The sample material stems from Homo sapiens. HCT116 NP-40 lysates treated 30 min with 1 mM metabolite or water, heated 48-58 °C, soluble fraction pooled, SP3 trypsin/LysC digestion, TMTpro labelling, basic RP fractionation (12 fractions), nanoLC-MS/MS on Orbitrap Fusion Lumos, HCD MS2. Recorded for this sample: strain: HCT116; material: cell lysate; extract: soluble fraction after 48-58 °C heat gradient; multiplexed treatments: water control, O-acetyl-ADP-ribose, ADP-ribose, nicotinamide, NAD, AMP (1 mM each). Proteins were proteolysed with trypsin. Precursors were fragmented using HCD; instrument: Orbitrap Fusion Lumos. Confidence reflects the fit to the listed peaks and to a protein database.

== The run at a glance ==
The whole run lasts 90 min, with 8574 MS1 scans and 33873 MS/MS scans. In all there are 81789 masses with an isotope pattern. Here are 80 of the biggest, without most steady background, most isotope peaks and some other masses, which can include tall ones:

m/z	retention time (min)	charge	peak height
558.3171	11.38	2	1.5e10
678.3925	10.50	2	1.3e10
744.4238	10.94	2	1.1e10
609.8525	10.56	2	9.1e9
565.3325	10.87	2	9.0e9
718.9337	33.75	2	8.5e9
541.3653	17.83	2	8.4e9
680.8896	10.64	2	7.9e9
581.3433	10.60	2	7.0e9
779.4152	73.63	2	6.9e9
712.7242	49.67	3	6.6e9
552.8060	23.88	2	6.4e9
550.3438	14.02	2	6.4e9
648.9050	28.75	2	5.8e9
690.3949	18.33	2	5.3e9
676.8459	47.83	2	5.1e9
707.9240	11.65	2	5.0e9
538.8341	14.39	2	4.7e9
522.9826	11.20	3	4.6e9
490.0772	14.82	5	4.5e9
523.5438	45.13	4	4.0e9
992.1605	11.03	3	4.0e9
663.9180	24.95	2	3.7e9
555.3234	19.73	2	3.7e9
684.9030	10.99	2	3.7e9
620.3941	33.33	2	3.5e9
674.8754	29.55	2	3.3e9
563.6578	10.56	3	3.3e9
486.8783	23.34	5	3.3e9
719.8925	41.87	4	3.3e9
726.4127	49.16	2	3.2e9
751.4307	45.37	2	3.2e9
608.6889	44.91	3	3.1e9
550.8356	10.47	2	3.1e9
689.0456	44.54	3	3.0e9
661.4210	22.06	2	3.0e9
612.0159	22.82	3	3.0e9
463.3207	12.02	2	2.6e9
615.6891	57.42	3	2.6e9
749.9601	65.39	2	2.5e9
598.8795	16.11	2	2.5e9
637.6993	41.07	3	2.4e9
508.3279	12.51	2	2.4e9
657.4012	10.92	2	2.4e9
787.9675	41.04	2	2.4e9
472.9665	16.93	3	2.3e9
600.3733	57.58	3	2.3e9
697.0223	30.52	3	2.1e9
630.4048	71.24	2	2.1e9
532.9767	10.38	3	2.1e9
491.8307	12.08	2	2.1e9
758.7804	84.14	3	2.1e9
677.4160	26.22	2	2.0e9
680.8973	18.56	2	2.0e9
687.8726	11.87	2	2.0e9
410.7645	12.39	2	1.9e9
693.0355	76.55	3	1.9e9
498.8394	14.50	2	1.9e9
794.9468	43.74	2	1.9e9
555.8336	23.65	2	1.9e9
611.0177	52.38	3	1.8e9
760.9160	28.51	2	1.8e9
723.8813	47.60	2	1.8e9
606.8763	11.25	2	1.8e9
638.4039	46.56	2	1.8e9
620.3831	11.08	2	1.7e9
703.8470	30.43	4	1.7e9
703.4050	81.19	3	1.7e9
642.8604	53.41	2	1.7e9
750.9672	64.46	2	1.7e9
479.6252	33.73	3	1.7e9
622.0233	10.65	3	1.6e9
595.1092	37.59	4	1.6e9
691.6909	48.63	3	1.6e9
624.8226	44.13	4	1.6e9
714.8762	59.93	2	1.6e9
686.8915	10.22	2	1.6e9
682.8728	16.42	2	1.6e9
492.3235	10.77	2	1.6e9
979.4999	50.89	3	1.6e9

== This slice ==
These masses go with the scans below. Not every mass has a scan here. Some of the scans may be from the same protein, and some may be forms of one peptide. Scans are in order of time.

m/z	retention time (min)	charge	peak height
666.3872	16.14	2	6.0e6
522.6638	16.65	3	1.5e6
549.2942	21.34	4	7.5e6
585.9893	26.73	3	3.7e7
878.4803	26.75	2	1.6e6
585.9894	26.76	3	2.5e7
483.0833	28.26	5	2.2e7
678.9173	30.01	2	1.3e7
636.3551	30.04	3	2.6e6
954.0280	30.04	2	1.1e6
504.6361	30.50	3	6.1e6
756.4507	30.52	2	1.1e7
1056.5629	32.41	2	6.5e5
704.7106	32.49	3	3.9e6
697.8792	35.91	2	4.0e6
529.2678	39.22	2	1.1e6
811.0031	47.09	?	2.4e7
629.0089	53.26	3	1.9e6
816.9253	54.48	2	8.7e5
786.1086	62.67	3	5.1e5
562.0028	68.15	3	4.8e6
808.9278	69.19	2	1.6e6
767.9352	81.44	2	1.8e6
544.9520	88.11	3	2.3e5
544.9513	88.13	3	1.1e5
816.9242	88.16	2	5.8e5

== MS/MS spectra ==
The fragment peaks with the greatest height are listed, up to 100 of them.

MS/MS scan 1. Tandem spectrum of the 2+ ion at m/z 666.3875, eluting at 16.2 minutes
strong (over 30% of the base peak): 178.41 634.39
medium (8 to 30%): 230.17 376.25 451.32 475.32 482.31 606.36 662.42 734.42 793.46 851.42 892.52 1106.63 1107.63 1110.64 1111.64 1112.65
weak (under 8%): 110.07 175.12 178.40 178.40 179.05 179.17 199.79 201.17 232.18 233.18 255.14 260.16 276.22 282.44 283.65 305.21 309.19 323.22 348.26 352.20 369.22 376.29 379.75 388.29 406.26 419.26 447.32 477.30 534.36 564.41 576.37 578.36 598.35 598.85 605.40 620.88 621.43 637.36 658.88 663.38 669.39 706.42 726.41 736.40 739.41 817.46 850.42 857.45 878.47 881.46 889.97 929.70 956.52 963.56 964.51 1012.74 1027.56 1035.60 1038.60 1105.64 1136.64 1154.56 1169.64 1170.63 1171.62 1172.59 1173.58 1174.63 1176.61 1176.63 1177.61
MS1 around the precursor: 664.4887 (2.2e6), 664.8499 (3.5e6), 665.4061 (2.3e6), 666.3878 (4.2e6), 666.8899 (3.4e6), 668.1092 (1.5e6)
Peak assignments:
- 451.32: y1 +K[TMTpro]
- 598.35: y2 +M[Oxidation]
- 669.39: y3 +A
- 726.41: y4 +G
- 857.45: y5 +M
- 956.52: y6 +V
- 376.25: b1 +[TMTpro]-A
- 475.32: b2 +V
- 606.36: b3 +M
- 663.38: b4 +G
- 734.42: b5 +A
- 881.46: b6 +M[Oxidation]
- 534.36: y2-CH4SO
- 605.40: y3-CH4SO
- 662.42: y4-CH4SO
- 793.46: y5-CH4SO
- 892.52: y6-CH4SO
- 817.46: b6-CH4SO
- 348.26: a1
- 447.32: a2
- 578.36: a3
- 706.42: a5
- 634.39: parent-CH4SO^2+
- 305.21: cleaved tag
Putative peptide: [TMTpro]-AVMGAM[Oxidation]K[TMTpro]
Confidence: 0.99

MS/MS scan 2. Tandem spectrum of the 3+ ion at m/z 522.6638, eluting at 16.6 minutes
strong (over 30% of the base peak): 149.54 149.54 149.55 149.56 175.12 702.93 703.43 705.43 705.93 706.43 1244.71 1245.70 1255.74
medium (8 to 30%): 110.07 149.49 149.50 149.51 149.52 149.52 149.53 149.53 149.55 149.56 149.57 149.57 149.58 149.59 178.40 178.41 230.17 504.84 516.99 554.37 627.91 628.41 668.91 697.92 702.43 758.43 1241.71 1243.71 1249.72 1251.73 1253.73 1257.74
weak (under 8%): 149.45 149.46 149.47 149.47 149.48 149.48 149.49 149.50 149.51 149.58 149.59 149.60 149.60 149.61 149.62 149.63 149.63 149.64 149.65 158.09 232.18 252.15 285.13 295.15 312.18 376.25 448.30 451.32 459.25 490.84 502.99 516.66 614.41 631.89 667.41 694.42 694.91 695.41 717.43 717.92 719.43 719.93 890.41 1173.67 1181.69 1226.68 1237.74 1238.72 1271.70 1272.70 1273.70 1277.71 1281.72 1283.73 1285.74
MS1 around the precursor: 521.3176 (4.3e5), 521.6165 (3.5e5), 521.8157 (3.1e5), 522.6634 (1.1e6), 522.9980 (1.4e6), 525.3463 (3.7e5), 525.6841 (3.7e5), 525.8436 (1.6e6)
Peak assignments:
- 175.12: y1 +R
- 312.18: y2 +H
- 459.25: y3 +F
- 758.43: y6 +SIV
- 376.25: b1 +[TMTpro]-A
- 448.30: b3^2+ +K[TMTpro]S
- 504.84: b4^2+ +I
- 554.37: b5^2+ +V
- 627.91: b6^2+ +F
- 158.09: y1-NH3
- 295.15: y2-NH3
- 516.66: parent-H2O^3+
- 516.99: parent-NH3^3+
- 110.07: imm. H
- 628.41: b6^2+ isotope
Putative peptide: [TMTpro]-AK[TMTpro]SIVFHR
Confidence: 0.90

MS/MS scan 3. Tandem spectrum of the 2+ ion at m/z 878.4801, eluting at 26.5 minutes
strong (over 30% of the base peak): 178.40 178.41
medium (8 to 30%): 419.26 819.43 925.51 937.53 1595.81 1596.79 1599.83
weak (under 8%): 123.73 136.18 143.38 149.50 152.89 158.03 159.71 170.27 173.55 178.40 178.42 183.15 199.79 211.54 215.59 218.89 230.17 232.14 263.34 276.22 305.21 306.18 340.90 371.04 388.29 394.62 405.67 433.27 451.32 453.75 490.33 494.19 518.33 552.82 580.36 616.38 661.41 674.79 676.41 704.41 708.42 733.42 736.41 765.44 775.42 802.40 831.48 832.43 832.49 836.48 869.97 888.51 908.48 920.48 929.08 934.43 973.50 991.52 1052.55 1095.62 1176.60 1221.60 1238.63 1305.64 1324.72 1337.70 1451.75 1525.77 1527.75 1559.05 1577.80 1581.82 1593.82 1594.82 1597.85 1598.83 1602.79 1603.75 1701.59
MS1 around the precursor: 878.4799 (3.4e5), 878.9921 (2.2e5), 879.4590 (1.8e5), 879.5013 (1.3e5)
Peak assignments:
- 451.32: y1 +K[TMTpro]
- 580.36: y2 +E
- 708.42: y3 +Q
- 765.44: y4 +G
- 836.48: y5 +A
- 937.53: y6 +T
- 1052.55: y7 +D
- 1238.63: y8 +W
- 1337.70: y9 +V
- 419.26: b1 +[TMTpro]-N
- 518.33: b2 +V
- 704.41: b3 +W
- 819.43: b4 +D
- 920.48: b5 +T
- 991.52: b6 +A
- 1176.60: b8 +GQ
- 1305.64: b9 +E
- 1221.60: y8-NH3
- 802.40: b4-NH3
- 973.50: b6-H2O
- 490.33: a2
- 676.41: a3
- 869.97: parent-NH3^2+
- 305.21: cleaved tag
Putative peptide: [TMTpro]-NVWDTAGQEK[TMTpro]
Confidence: 0.99

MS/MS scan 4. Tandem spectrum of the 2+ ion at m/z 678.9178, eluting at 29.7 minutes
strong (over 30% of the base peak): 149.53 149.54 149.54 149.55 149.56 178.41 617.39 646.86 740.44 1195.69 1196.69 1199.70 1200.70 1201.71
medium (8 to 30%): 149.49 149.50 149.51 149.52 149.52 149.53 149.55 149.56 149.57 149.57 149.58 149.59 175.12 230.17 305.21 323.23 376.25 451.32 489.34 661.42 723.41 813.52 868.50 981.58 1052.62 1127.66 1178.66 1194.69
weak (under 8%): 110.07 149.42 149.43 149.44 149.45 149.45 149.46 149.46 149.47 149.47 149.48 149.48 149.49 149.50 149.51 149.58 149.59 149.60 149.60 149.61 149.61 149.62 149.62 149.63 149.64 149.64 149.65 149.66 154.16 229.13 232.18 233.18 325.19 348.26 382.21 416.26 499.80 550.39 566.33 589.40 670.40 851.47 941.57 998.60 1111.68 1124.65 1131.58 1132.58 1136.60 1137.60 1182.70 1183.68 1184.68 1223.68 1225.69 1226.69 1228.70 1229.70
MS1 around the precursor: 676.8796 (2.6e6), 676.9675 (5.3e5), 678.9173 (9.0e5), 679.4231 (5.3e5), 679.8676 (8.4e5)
Peak assignments:
- 175.12: y1 +R
- 416.26: y4 +GLA
- 740.44: y7 +PVQ
- 868.50: y8 +Q
- 981.58: y9 +L
- 376.25: b1 +[TMTpro]-A
- 489.34: b2 +L
- 617.39: b3 +Q
- 813.52: b5 +PV
- 941.57: b6 +Q
- 998.60: b7 +G
- 1111.68: b8 +L
- 229.13: y2-NH3
- 723.41: y7-NH3
- 851.47: y8-NH3
- 348.26: a1
- 589.40: a3
- 670.40: parent-NH3^2+
- 305.21: cleaved tag
Putative peptide: [TMTpro]-ALQPVQGLAR
Confidence: 0.99

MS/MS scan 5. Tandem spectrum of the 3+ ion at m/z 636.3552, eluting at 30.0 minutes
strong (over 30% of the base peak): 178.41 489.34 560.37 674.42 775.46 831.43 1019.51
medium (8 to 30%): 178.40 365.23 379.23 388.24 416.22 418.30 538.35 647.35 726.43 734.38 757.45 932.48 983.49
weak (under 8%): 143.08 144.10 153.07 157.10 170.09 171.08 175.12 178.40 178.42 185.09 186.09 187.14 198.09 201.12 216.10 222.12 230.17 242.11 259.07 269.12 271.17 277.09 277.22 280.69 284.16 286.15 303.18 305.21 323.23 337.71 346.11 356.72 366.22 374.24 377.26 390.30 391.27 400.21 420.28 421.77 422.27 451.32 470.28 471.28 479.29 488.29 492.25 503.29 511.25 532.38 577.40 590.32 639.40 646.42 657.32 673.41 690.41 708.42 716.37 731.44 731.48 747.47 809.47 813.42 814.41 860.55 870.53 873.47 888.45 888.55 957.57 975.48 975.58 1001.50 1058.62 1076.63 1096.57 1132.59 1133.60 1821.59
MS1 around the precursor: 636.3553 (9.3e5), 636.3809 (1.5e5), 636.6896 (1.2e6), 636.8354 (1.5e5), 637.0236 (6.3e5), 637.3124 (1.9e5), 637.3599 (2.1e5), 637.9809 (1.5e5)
Peak assignments:
- 175.12: y1 +R
- 303.18: y2 +Q
- 503.29: y4 +SL
- 590.32: y5 +S
- 647.35: y6 +G
- 734.38: y7 +S
- 831.43: y8 +P
- 416.22: y8^2+
- 932.48: y9 +T
- 1019.51: y10 +S
- 1132.59: y11 +L
- 418.30: b1 +[TMTpro]-L
- 489.34: b2 +A
- 560.37: b3 +A
- 674.42: b4 +N
- 775.46: b5 +T
- 888.55: b6 +L
- 975.58: b7 +S
- 1076.63: b8 +T
- 286.15: y2-NH3
- 716.37: y7-H2O
- 813.42: y8-H2O
- 814.41: y8-NH3
- 1001.50: y10-H2O
- 757.45: b5-H2O
- 870.53: b6-H2O
- 957.57: b7-H2O
- 1058.62: b8-H2O
- 390.30: a1
- 532.38: a3
- 646.42: a4
- 747.47: a5
- 860.55: a6
- 143.08: int AA
- 157.10: int PS-CO
- 185.09: int PS
- 186.09: int AN
- 198.09: int NT-H2O
- 201.12: int LS
- 216.10: int NT
- 242.11: int PSG
- 305.21: cleaved tag
- 1133.60: y11 isotope
Putative peptide: [TMTpro]-LAANTLSTPSGSSLQR
Confidence: 0.99

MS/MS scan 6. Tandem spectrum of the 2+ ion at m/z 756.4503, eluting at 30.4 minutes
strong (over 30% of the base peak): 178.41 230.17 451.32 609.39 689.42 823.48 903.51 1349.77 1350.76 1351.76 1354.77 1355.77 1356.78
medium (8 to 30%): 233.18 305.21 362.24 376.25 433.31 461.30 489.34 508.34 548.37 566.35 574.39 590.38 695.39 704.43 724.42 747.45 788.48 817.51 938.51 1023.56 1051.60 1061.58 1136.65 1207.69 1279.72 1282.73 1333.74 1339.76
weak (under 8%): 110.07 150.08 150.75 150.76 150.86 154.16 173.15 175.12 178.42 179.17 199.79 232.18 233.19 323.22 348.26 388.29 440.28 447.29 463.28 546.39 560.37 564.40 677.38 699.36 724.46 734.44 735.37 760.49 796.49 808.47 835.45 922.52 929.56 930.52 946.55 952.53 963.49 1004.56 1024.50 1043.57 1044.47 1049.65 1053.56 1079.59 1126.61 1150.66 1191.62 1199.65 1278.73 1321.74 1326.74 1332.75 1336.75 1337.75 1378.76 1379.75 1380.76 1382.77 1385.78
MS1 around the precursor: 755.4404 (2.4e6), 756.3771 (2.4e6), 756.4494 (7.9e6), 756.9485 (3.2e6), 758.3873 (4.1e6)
Peak assignments:
- 451.32: y1 +K[TMTpro]
- 508.34: y2 +G
- 609.39: y3 +T
- 724.42: y4 +D
- 823.48: y5 +V
- 938.51: y6 +D
- 1051.60: y7 +I
- 1150.66: y8 +V
- 362.24: b1 +[TMTpro]-G
- 461.30: b2 +V
- 574.39: b3 +I
- 689.42: b4 +D
- 788.48: b5 +V
- 903.51: b6 +D
- 1004.56: b7 +T
- 1061.58: b8 +G
- 1043.57: b8-H2O
- 433.31: a2
- 546.39: a3
- 760.49: a5
- 747.45: parent-H2O^2+
- 305.21: cleaved tag
Putative peptide: [TMTpro]-GVIDVDTGK[TMTpro]
Confidence: 0.99

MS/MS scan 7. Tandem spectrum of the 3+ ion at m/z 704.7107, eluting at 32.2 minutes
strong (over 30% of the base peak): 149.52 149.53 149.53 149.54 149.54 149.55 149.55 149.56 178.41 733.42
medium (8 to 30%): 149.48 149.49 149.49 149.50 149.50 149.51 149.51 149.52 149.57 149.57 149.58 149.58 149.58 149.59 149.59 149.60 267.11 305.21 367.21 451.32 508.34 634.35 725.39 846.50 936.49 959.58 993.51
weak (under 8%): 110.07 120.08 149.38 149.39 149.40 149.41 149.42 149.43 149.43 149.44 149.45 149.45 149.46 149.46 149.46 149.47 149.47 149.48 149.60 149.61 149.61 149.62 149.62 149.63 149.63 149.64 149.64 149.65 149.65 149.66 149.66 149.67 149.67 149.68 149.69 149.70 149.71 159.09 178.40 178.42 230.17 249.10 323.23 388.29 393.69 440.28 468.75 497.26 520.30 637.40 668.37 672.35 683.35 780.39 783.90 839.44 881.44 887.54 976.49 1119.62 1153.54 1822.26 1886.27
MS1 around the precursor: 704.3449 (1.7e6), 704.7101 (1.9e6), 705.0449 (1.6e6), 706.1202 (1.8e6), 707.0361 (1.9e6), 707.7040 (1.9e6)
Peak assignments:
- 451.32: y1 +K[TMTpro]
- 508.34: y2 +G
- 668.37: y3 +C[Carbamidomethyl]
- 725.39: y4 +G
- 839.44: y5 +N
- 936.49: y6 +P
- 468.75: y6^2+
- 993.51: y7 +G
- 497.26: y7^2+
- 1153.54: y8 +C[Carbamidomethyl]
- 520.30: b3 +[TMTpro]-SGA
- 634.35: b4 +N
- 733.42: b5 +V
- 846.50: b6 +L
- 959.58: b7 +I
- 1119.62: b8 +C[Carbamidomethyl]
- 976.49: y7-NH3
- 305.21: cleaved tag
Putative peptide: [TMTpro]-SGANVLIC[Carbamidomethyl]GPNGC[Carbamidomethyl]GK[TMTpro]
Confidence: 0.99

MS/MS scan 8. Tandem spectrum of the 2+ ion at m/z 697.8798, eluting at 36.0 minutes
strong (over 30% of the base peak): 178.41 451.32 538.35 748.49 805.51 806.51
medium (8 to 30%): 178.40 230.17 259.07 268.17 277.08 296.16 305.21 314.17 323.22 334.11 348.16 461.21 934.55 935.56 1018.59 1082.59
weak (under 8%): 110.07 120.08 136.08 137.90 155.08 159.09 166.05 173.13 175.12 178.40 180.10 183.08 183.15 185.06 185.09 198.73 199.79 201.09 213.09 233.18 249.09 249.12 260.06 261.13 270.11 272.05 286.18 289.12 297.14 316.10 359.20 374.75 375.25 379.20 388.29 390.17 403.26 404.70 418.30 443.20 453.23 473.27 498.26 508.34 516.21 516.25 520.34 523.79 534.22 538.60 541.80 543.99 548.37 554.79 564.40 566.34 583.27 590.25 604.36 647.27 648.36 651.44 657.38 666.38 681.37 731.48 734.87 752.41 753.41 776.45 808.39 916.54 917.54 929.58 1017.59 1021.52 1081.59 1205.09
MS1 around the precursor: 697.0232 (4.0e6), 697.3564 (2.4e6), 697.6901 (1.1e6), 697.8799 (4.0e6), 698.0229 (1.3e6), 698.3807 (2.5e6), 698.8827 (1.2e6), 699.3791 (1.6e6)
Peak assignments:
- 451.32: y1 +K[TMTpro]
- 538.35: y2 +S
- 651.44: y3 +L
- 748.49: y4 +P
- 805.51: y5 +G
- 403.26: y5^2+
- 934.55: y6 +E
- 1081.59: y7 +M[Oxidation]
- 201.09: b2 +[Acetyl]-AS
- 314.17: b3 +I
- 461.21: b4 +M[Oxidation]
- 590.25: b5 +E
- 647.27: b6 +G
- 520.34: y2-H2O
- 916.54: y6-H2O
- 1017.59: y7-CH4SO
- 183.08: b2-H2O
- 296.16: b3-H2O
- 443.20: b4-H2O
- 583.27: b6-CH4SO
- 286.18: a3
- 268.17: int GPL
- 316.10: int M[Oxidation]EG-H2O
- 334.11: int M[Oxidation]EG
- 348.16: int SIM[Oxidation]
- 390.17: int IM[Oxidation]E
- 305.21: cleaved tag
Putative peptide: [Acetyl]-ASIM[Oxidation]EGPLSK[TMTpro]
Confidence: 0.99

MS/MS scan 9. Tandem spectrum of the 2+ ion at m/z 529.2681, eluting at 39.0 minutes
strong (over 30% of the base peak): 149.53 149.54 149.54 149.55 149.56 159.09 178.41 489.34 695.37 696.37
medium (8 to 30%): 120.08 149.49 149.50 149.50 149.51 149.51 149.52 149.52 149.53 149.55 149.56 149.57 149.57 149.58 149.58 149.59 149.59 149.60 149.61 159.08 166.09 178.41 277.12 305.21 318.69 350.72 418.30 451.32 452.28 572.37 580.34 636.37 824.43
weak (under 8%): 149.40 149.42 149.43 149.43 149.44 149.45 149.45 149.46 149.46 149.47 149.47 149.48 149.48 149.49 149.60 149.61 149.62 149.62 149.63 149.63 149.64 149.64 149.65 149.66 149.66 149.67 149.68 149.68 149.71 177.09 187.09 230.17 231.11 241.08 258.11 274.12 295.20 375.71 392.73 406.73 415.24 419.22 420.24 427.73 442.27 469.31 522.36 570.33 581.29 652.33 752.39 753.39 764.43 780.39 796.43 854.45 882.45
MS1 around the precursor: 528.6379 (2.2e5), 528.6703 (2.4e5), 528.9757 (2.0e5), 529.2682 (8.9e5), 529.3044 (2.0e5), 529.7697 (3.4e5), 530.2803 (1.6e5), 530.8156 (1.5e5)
Peak assignments: none
Putative peptide: none found

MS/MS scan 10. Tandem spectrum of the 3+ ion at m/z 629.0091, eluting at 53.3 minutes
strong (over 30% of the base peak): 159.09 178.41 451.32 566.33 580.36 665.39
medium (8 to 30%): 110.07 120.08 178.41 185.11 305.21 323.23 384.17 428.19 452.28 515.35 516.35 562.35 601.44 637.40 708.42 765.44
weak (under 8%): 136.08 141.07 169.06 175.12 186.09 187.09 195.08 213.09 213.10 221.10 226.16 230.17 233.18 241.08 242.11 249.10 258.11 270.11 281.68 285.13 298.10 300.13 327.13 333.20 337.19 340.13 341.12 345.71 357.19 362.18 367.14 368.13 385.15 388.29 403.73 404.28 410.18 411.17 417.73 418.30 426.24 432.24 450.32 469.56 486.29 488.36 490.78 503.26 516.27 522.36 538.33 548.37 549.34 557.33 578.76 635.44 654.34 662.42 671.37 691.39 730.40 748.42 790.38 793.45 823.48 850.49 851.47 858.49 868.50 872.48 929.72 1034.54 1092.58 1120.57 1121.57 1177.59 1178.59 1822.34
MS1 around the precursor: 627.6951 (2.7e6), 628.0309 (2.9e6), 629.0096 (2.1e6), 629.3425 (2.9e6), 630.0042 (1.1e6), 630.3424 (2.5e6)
Peak assignments:
- 451.32: y1 +K[TMTpro]
- 226.16: y1^2+
- 580.36: y2 +E
- 708.42: y3 +Q
- 765.44: y4 +G
- 1034.54: y7 +D[Dehydrated]TA
- 452.28: b1 +[TMTpro]-F
- 566.33: b2 +N
- 665.39: b3 +V
- 851.47: b4 +W
- 1120.57: b7 +D[Dehydrated]TA
- 1177.59: b8 +G
- 562.35: y2-H2O
- 281.68: y2-H2O^2+
- 691.39: y3-NH3
- 345.71: y3-H2O^2+
- 748.42: y4-NH3
- 538.33: a2
- 637.40: a3
- 823.48: a4
- 1092.58: a7
- 186.09: int GQ
- 258.11: int QE
- 270.11: int D[Dehydrated]TA
- 327.13: int D[Dehydrated]TAG
- 367.14: int WD[Dehydrated]T-H2O
- 385.15: int WD[Dehydrated]T
- 120.08: imm. F
- 159.09: imm. W
- 305.21: cleaved tag
- 1121.57: b7 isotope
- 1178.59: b8 isotope
Putative peptide: [TMTpro]-FNVWD[Dehydrated]TAGQEK[TMTpro]
Confidence: 0.45
Lower-ranked matches: [TMTpro]-FNVWDT[Dehydrated]AGQEK[TMTpro] (0.45)
The fragments leave the site open.

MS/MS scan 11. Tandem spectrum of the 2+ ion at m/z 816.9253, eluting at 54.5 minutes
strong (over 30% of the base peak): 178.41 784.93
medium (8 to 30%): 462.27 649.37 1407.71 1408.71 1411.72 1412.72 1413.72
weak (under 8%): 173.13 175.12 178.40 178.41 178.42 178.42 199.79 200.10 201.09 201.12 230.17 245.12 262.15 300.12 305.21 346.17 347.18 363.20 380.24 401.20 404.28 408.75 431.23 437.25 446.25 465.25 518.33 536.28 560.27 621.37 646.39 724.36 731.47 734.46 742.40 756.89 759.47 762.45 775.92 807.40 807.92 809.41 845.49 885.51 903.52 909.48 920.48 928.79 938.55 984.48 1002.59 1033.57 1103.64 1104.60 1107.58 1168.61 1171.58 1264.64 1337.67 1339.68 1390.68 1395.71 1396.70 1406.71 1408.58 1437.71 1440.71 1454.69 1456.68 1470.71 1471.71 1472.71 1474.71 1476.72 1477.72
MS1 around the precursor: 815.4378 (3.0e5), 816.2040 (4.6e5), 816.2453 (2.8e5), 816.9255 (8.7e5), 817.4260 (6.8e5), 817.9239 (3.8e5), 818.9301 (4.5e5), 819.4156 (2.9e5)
Peak assignments:
- 175.12: y1 +R
- 262.15: y2 +S
- 363.20: y3 +T
- 462.27: y4 +V
- 724.36: y6 +FD
- 984.48: y8 +IM[Oxidation]
- 1168.61: y10 +AI
- 465.25: b1 +[TMTpro]-C[Carbamidomethyl]
- 536.28: b2 +A
- 649.37: b3 +I
- 762.45: b4 +I
- 909.48: b5 +M[Oxidation]
- 1171.58: b7 +FD
- 245.12: y2-NH3
- 346.17: y3-NH3
- 560.27: y5-NH3
- 807.40: y7-CH4SO
- 920.48: y8-CH4SO
- 1033.57: y9-CH4SO
- 1104.60: y10-CH4SO
- 845.49: b5-CH4SO
- 1107.58: b7-CH4SO
- 437.25: a1
- 621.37: a3
- 734.46: a4
- 784.93: parent-CH4SO^2+
- 807.92: parent-H2O^2+
- 305.21: cleaved tag
Putative peptide: [TMTpro]-C[Carbamidomethyl]AIIM[Oxidation]FDVTSR
Confidence: 0.99

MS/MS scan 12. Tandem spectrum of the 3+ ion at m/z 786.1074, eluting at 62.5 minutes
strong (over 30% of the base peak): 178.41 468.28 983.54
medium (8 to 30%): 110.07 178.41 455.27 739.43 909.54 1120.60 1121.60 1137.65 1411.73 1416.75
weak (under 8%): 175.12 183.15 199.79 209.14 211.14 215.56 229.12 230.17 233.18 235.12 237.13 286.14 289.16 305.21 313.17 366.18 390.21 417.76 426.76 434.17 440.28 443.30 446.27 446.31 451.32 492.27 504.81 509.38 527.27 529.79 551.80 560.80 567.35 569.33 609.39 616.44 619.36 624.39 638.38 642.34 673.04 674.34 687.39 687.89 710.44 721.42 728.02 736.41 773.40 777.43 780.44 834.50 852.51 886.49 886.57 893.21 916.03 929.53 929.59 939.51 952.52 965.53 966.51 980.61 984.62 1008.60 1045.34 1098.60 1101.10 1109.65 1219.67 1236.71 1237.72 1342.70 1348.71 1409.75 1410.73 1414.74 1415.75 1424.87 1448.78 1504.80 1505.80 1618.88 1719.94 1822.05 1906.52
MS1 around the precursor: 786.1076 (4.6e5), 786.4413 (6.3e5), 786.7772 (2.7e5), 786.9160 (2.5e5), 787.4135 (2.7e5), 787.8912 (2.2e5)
Peak assignments:
- 175.12: y1 +R
- 289.16: y2 +N
- 390.21: y3 +T
- 527.27: y4 +H
- 674.34: y5 +F
- 773.40: y6 +V
- 886.49: y7 +L
- 983.54: y8 +P
- 492.27: y8^2+
- 1120.60: y9 +H
- 560.80: y9^2+
- 1219.67: y10 +V
- 1348.71: y11 +E
- 1504.80: y13 +GV
- 468.28: b1 +[TMTpro]-Y
- 567.35: b2 +V
- 638.38: b3 +A
- 739.43: b4 +T
- 852.51: b5 +L
- 909.54: b6 +G
- 1008.60: b7 +V
- 1137.65: b8 +E
- 1236.71: b9 +V
- 687.39: b10^2+ +H
- 965.53: y8-H2O
- 966.51: y8-NH3
- 551.80: y9-H2O^2+
- 721.42: b4-H2O
- 834.50: b5-H2O
- 440.28: a1
- 980.61: a7
- 1109.65: a8
- 780.44: parent-NH3^3+
- 183.15: int PL-CO
- 209.14: int VH-CO
- 211.14: int PL
- 229.12: int VE
- 235.12: int HP
- 237.13: int VH
- 286.14: int GVE
- 366.18: int EVH
- 110.07: imm. H
- 305.21: cleaved tag
- 687.89: b10^2+ isotope
- 1121.60: y9 isotope
- 1237.72: b9 isotope
- 1505.80: y13 isotope
Putative peptide: [TMTpro]-YVATLGVEVHPLVFHTNR
Confidence: 0.99

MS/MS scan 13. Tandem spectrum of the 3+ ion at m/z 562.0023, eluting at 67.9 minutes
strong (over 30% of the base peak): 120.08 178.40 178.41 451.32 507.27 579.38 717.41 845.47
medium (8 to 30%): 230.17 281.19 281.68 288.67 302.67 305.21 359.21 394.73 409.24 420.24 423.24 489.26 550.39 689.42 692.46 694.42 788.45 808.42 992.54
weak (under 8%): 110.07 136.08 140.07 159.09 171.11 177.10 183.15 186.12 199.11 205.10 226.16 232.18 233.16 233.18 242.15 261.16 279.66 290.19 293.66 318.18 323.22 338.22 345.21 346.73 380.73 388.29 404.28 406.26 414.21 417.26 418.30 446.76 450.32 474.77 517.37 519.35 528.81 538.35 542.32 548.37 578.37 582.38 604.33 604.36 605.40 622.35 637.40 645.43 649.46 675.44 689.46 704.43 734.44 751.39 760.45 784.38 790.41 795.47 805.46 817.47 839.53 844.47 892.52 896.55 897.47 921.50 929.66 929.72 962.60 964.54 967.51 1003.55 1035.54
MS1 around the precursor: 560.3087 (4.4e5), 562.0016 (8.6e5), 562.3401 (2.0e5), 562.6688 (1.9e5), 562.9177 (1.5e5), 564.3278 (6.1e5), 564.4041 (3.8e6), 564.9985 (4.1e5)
Peak assignments:
- 451.32: y1 +K[TMTpro]
- 226.16: y1^2+
- 579.38: y2 +Q
- 290.19: y2^2+
- 692.46: y3 +L
- 346.73: y3^2+
- 839.53: y4 +F
- 896.55: y5 +G
- 420.24: b1 +[TMTpro]-D
- 507.27: b2 +S
- 604.33: b3 +P
- 717.41: b4 +I
- 788.45: b5 +A
- 845.47: b6 +G
- 992.54: b7 +F
- 281.68: y2-NH3^2+
- 675.44: y3-NH3
- 338.22: y3-NH3^2+
- 489.26: b2-H2O
- 689.42: a4
- 760.45: a5
- 817.47: a6
- 964.54: a7
- 177.10: int GF-CO
- 205.10: int GF
- 233.16: int FL-CO
- 242.15: int LQ
- 261.16: int FL
- 318.18: int GFL
- 120.08: imm. F
- 305.21: cleaved tag
Putative peptide: [TMTpro]-DSPIAGFLQK[TMTpro]
Confidence: 0.99

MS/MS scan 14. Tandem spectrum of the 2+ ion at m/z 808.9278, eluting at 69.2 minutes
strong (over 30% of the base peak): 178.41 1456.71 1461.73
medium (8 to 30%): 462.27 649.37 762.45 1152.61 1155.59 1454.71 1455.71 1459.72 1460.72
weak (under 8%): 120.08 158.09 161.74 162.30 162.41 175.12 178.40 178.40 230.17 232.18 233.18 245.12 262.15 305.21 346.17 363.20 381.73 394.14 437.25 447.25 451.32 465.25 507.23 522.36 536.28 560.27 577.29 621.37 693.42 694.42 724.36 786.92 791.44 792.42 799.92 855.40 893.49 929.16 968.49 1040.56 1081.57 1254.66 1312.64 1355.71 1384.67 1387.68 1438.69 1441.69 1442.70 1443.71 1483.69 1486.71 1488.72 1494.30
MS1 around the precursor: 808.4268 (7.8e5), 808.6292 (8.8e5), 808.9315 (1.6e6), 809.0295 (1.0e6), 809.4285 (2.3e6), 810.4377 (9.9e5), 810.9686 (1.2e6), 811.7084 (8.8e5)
Against scan 11, this peptide measures about 15.99 Da lighter. Shared peaks include that scan's b2, b3, b4, y1, y2, y3, y4 and y6. Moved by the same mass: scan 11's b5 to 893.49, b7 to 1155.59, y8 to 968.49, y10 to 1152.61.
Peak assignments:
- 175.12: y1 +R
- 262.15: y2 +S
- 363.20: y3 +T
- 462.27: y4 +V
- 577.29: y5 +D
- 724.36: y6 +F
- 855.40: y7 +M
- 968.49: y8 +I
- 1081.57: y9 +I
- 1152.61: y10 +A
- 465.25: b1 +[TMTpro]-C[Carbamidomethyl]
- 536.28: b2 +A
- 649.37: b3 +I
- 762.45: b4 +I
- 893.49: b5 +M
- 1040.56: b6 +F
- 1155.59: b7 +D
- 1254.66: b8 +V
- 1355.71: b9 +T
- 158.09: y1-NH3
- 245.12: y2-NH3
- 346.17: y3-NH3
- 560.27: y5-NH3
- 437.25: a1
- 621.37: a3
- 799.92: parent-H2O^2+
- 394.14: int MFD
- 507.23: int IMFD
- 120.08: imm. F
- 305.21: cleaved tag
Putative peptide: [TMTpro]-C[Carbamidomethyl]AIIMFDVTSR
Confidence: 0.99

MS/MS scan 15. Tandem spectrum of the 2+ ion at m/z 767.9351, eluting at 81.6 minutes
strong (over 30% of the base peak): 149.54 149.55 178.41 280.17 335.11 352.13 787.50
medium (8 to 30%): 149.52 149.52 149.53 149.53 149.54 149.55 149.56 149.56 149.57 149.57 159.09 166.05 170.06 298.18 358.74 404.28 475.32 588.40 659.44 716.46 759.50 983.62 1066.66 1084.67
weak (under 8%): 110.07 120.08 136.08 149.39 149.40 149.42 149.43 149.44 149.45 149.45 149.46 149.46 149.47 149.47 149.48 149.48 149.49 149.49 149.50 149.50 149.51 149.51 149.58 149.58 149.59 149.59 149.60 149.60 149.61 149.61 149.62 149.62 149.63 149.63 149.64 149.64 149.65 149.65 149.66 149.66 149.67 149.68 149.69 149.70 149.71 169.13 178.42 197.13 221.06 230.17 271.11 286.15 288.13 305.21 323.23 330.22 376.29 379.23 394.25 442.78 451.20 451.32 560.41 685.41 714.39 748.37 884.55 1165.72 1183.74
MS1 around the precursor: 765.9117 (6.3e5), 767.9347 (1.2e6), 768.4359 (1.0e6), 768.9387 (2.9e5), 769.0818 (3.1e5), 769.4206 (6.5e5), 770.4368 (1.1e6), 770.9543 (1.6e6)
Peak assignments:
- 166.05: y1 +M[Oxidation]
- 352.13: y2 +W
- 451.20: y3 +V
- 748.37: y6 +PVT
- 404.28: b1 +[TMTpro]-V
- 475.32: b2 +A
- 588.40: b3 +I
- 659.44: b4 +A
- 716.46: b5 +G
- 787.50: b6 +A
- 884.55: b7 +P
- 983.62: b8 +V
- 1084.67: b9 +T
- 1183.74: b10 +V
- 288.13: y2-CH4SO
- 1066.66: b9-H2O
- 1165.72: b10-H2O
- 376.29: a1
- 560.41: a3
- 759.50: a6
- 280.17: int PVT-H2O
- 298.18: int PVT
- 159.09: imm. W
- 305.21: cleaved tag
Putative peptide: [TMTpro]-VAIAGAPVTVWM[Oxidation]
Confidence: 0.95
Lower-ranked matches: [TMTpro]-VAIAGAPVTVW[Oxidation]M (0.05)
The fragments leave the site open.

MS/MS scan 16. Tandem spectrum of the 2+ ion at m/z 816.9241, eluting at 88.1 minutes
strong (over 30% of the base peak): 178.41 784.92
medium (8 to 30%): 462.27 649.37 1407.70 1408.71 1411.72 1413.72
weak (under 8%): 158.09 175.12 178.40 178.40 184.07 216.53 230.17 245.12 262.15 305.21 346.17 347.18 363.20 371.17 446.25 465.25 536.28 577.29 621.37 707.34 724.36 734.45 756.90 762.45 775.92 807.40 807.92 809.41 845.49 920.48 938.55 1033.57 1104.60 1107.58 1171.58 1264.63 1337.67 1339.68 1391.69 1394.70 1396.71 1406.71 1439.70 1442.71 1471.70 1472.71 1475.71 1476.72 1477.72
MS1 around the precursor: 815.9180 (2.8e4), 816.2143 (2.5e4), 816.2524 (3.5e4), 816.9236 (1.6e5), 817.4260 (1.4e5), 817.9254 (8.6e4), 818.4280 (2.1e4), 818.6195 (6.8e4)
The same precursor as scan 11, but 34 min later. The peaks in common include that scan's b3, b4, b7, y1, y2, y3, y4 and y6.
Peak assignments:
- 175.12: y1 +R
- 262.15: y2 +S
- 363.20: y3 +T
- 462.27: y4 +V
- 577.29: y5 +D
- 724.36: y6 +F
- 465.25: b1 +[TMTpro]-C[Carbamidomethyl]
- 536.28: b2 +A
- 649.37: b3 +I
- 762.45: b4 +I
- 1171.58: b7 +M[Oxidation]FD
- 158.09: y1-NH3
- 245.12: y2-NH3
- 346.17: y3-NH3
- 707.34: y6-NH3
- 807.40: y7-CH4SO
- 920.48: y8-CH4SO
- 1033.57: y9-CH4SO
- 1104.60: y10-CH4SO
- 845.49: b5-CH4SO
- 1107.58: b7-CH4SO
- 621.37: a3
- 734.45: a4
- 784.92: parent-CH4SO^2+
- 807.92: parent-H2O^2+
- 305.21: cleaved tag
Putative peptide: [TMTpro]-C[Carbamidomethyl]AIIM[Oxidation]FDVTSR
Confidence: 0.99

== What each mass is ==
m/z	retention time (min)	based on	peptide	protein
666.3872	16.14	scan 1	[TMTpro]-AVMGAM[Oxidation]K[TMTpro]	PEPD
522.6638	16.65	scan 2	[TMTpro]-AK[TMTpro]SIVFHR	RAN
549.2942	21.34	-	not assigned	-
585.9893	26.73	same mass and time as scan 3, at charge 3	[TMTpro]-NVWDTAGQEK[TMTpro]	RAN
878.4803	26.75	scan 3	[TMTpro]-NVWDTAGQEK[TMTpro]	RAN
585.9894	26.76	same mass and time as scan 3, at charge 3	[TMTpro]-NVWDTAGQEK[TMTpro]	RAN
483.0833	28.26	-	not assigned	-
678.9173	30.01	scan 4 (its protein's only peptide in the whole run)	[TMTpro]-ALQPVQGLAR	BORCS6 (rests on one peptide)
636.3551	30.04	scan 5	[TMTpro]-LAANTLSTPSGSSLQR	BOD1L1
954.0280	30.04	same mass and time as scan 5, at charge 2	[TMTpro]-LAANTLSTPSGSSLQR	BOD1L1
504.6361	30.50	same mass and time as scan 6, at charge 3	[TMTpro]-GVIDVDTGK[TMTpro]	PEPD
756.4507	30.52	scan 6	[TMTpro]-GVIDVDTGK[TMTpro]	PEPD
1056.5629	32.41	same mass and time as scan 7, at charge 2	[TMTpro]-SGANVLIC[Carbamidomethyl]GPNGC[Carbamidomethyl]GK[TMTpro]	ABCD3
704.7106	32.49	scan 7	[TMTpro]-SGANVLIC[Carbamidomethyl]GPNGC[Carbamidomethyl]GK[TMTpro]	ABCD3
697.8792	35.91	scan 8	[Acetyl]-ASIM[Oxidation]EGPLSK[TMTpro]	OSBPL9
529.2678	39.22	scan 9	not assigned	-
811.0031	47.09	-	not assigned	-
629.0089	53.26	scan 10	[TMTpro]-FNVWD[Dehydrated]TAGQEK[TMTpro] (site uncertain)	RAN
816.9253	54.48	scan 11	[TMTpro]-C[Carbamidomethyl]AIIM[Oxidation]FDVTSR	RAN
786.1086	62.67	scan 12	[TMTpro]-YVATLGVEVHPLVFHTNR	RAN
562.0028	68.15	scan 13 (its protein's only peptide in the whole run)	[TMTpro]-DSPIAGFLQK[TMTpro]	MCEE (rests on one peptide)
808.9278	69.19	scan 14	[TMTpro]-C[Carbamidomethyl]AIIMFDVTSR	RAN
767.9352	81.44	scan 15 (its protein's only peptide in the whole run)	[TMTpro]-VAIAGAPVTVWM[Oxidation] (site uncertain)	DPP9 (rests on one peptide)
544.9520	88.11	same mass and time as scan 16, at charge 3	[TMTpro]-C[Carbamidomethyl]AIIM[Oxidation]FDVTSR	RAN
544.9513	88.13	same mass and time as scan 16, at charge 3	[TMTpro]-C[Carbamidomethyl]AIIM[Oxidation]FDVTSR	RAN
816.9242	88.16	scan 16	[TMTpro]-C[Carbamidomethyl]AIIM[Oxidation]FDVTSR	RAN

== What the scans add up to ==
- Scans 1 and 6: 2 peptides of Xaa-Pro dipeptidase (PEPD, P12955). These scans cover residues 84-92 and 315-321 of its 493 residues.
- Scans 2, 3, 10, 11, 12, 14 and 16: 5 peptides of GTP-binding nuclear protein Ran (RAN, P62826). These scans cover residues 39-56, 61-71, 85-95 and 133-140 of its 216 residues.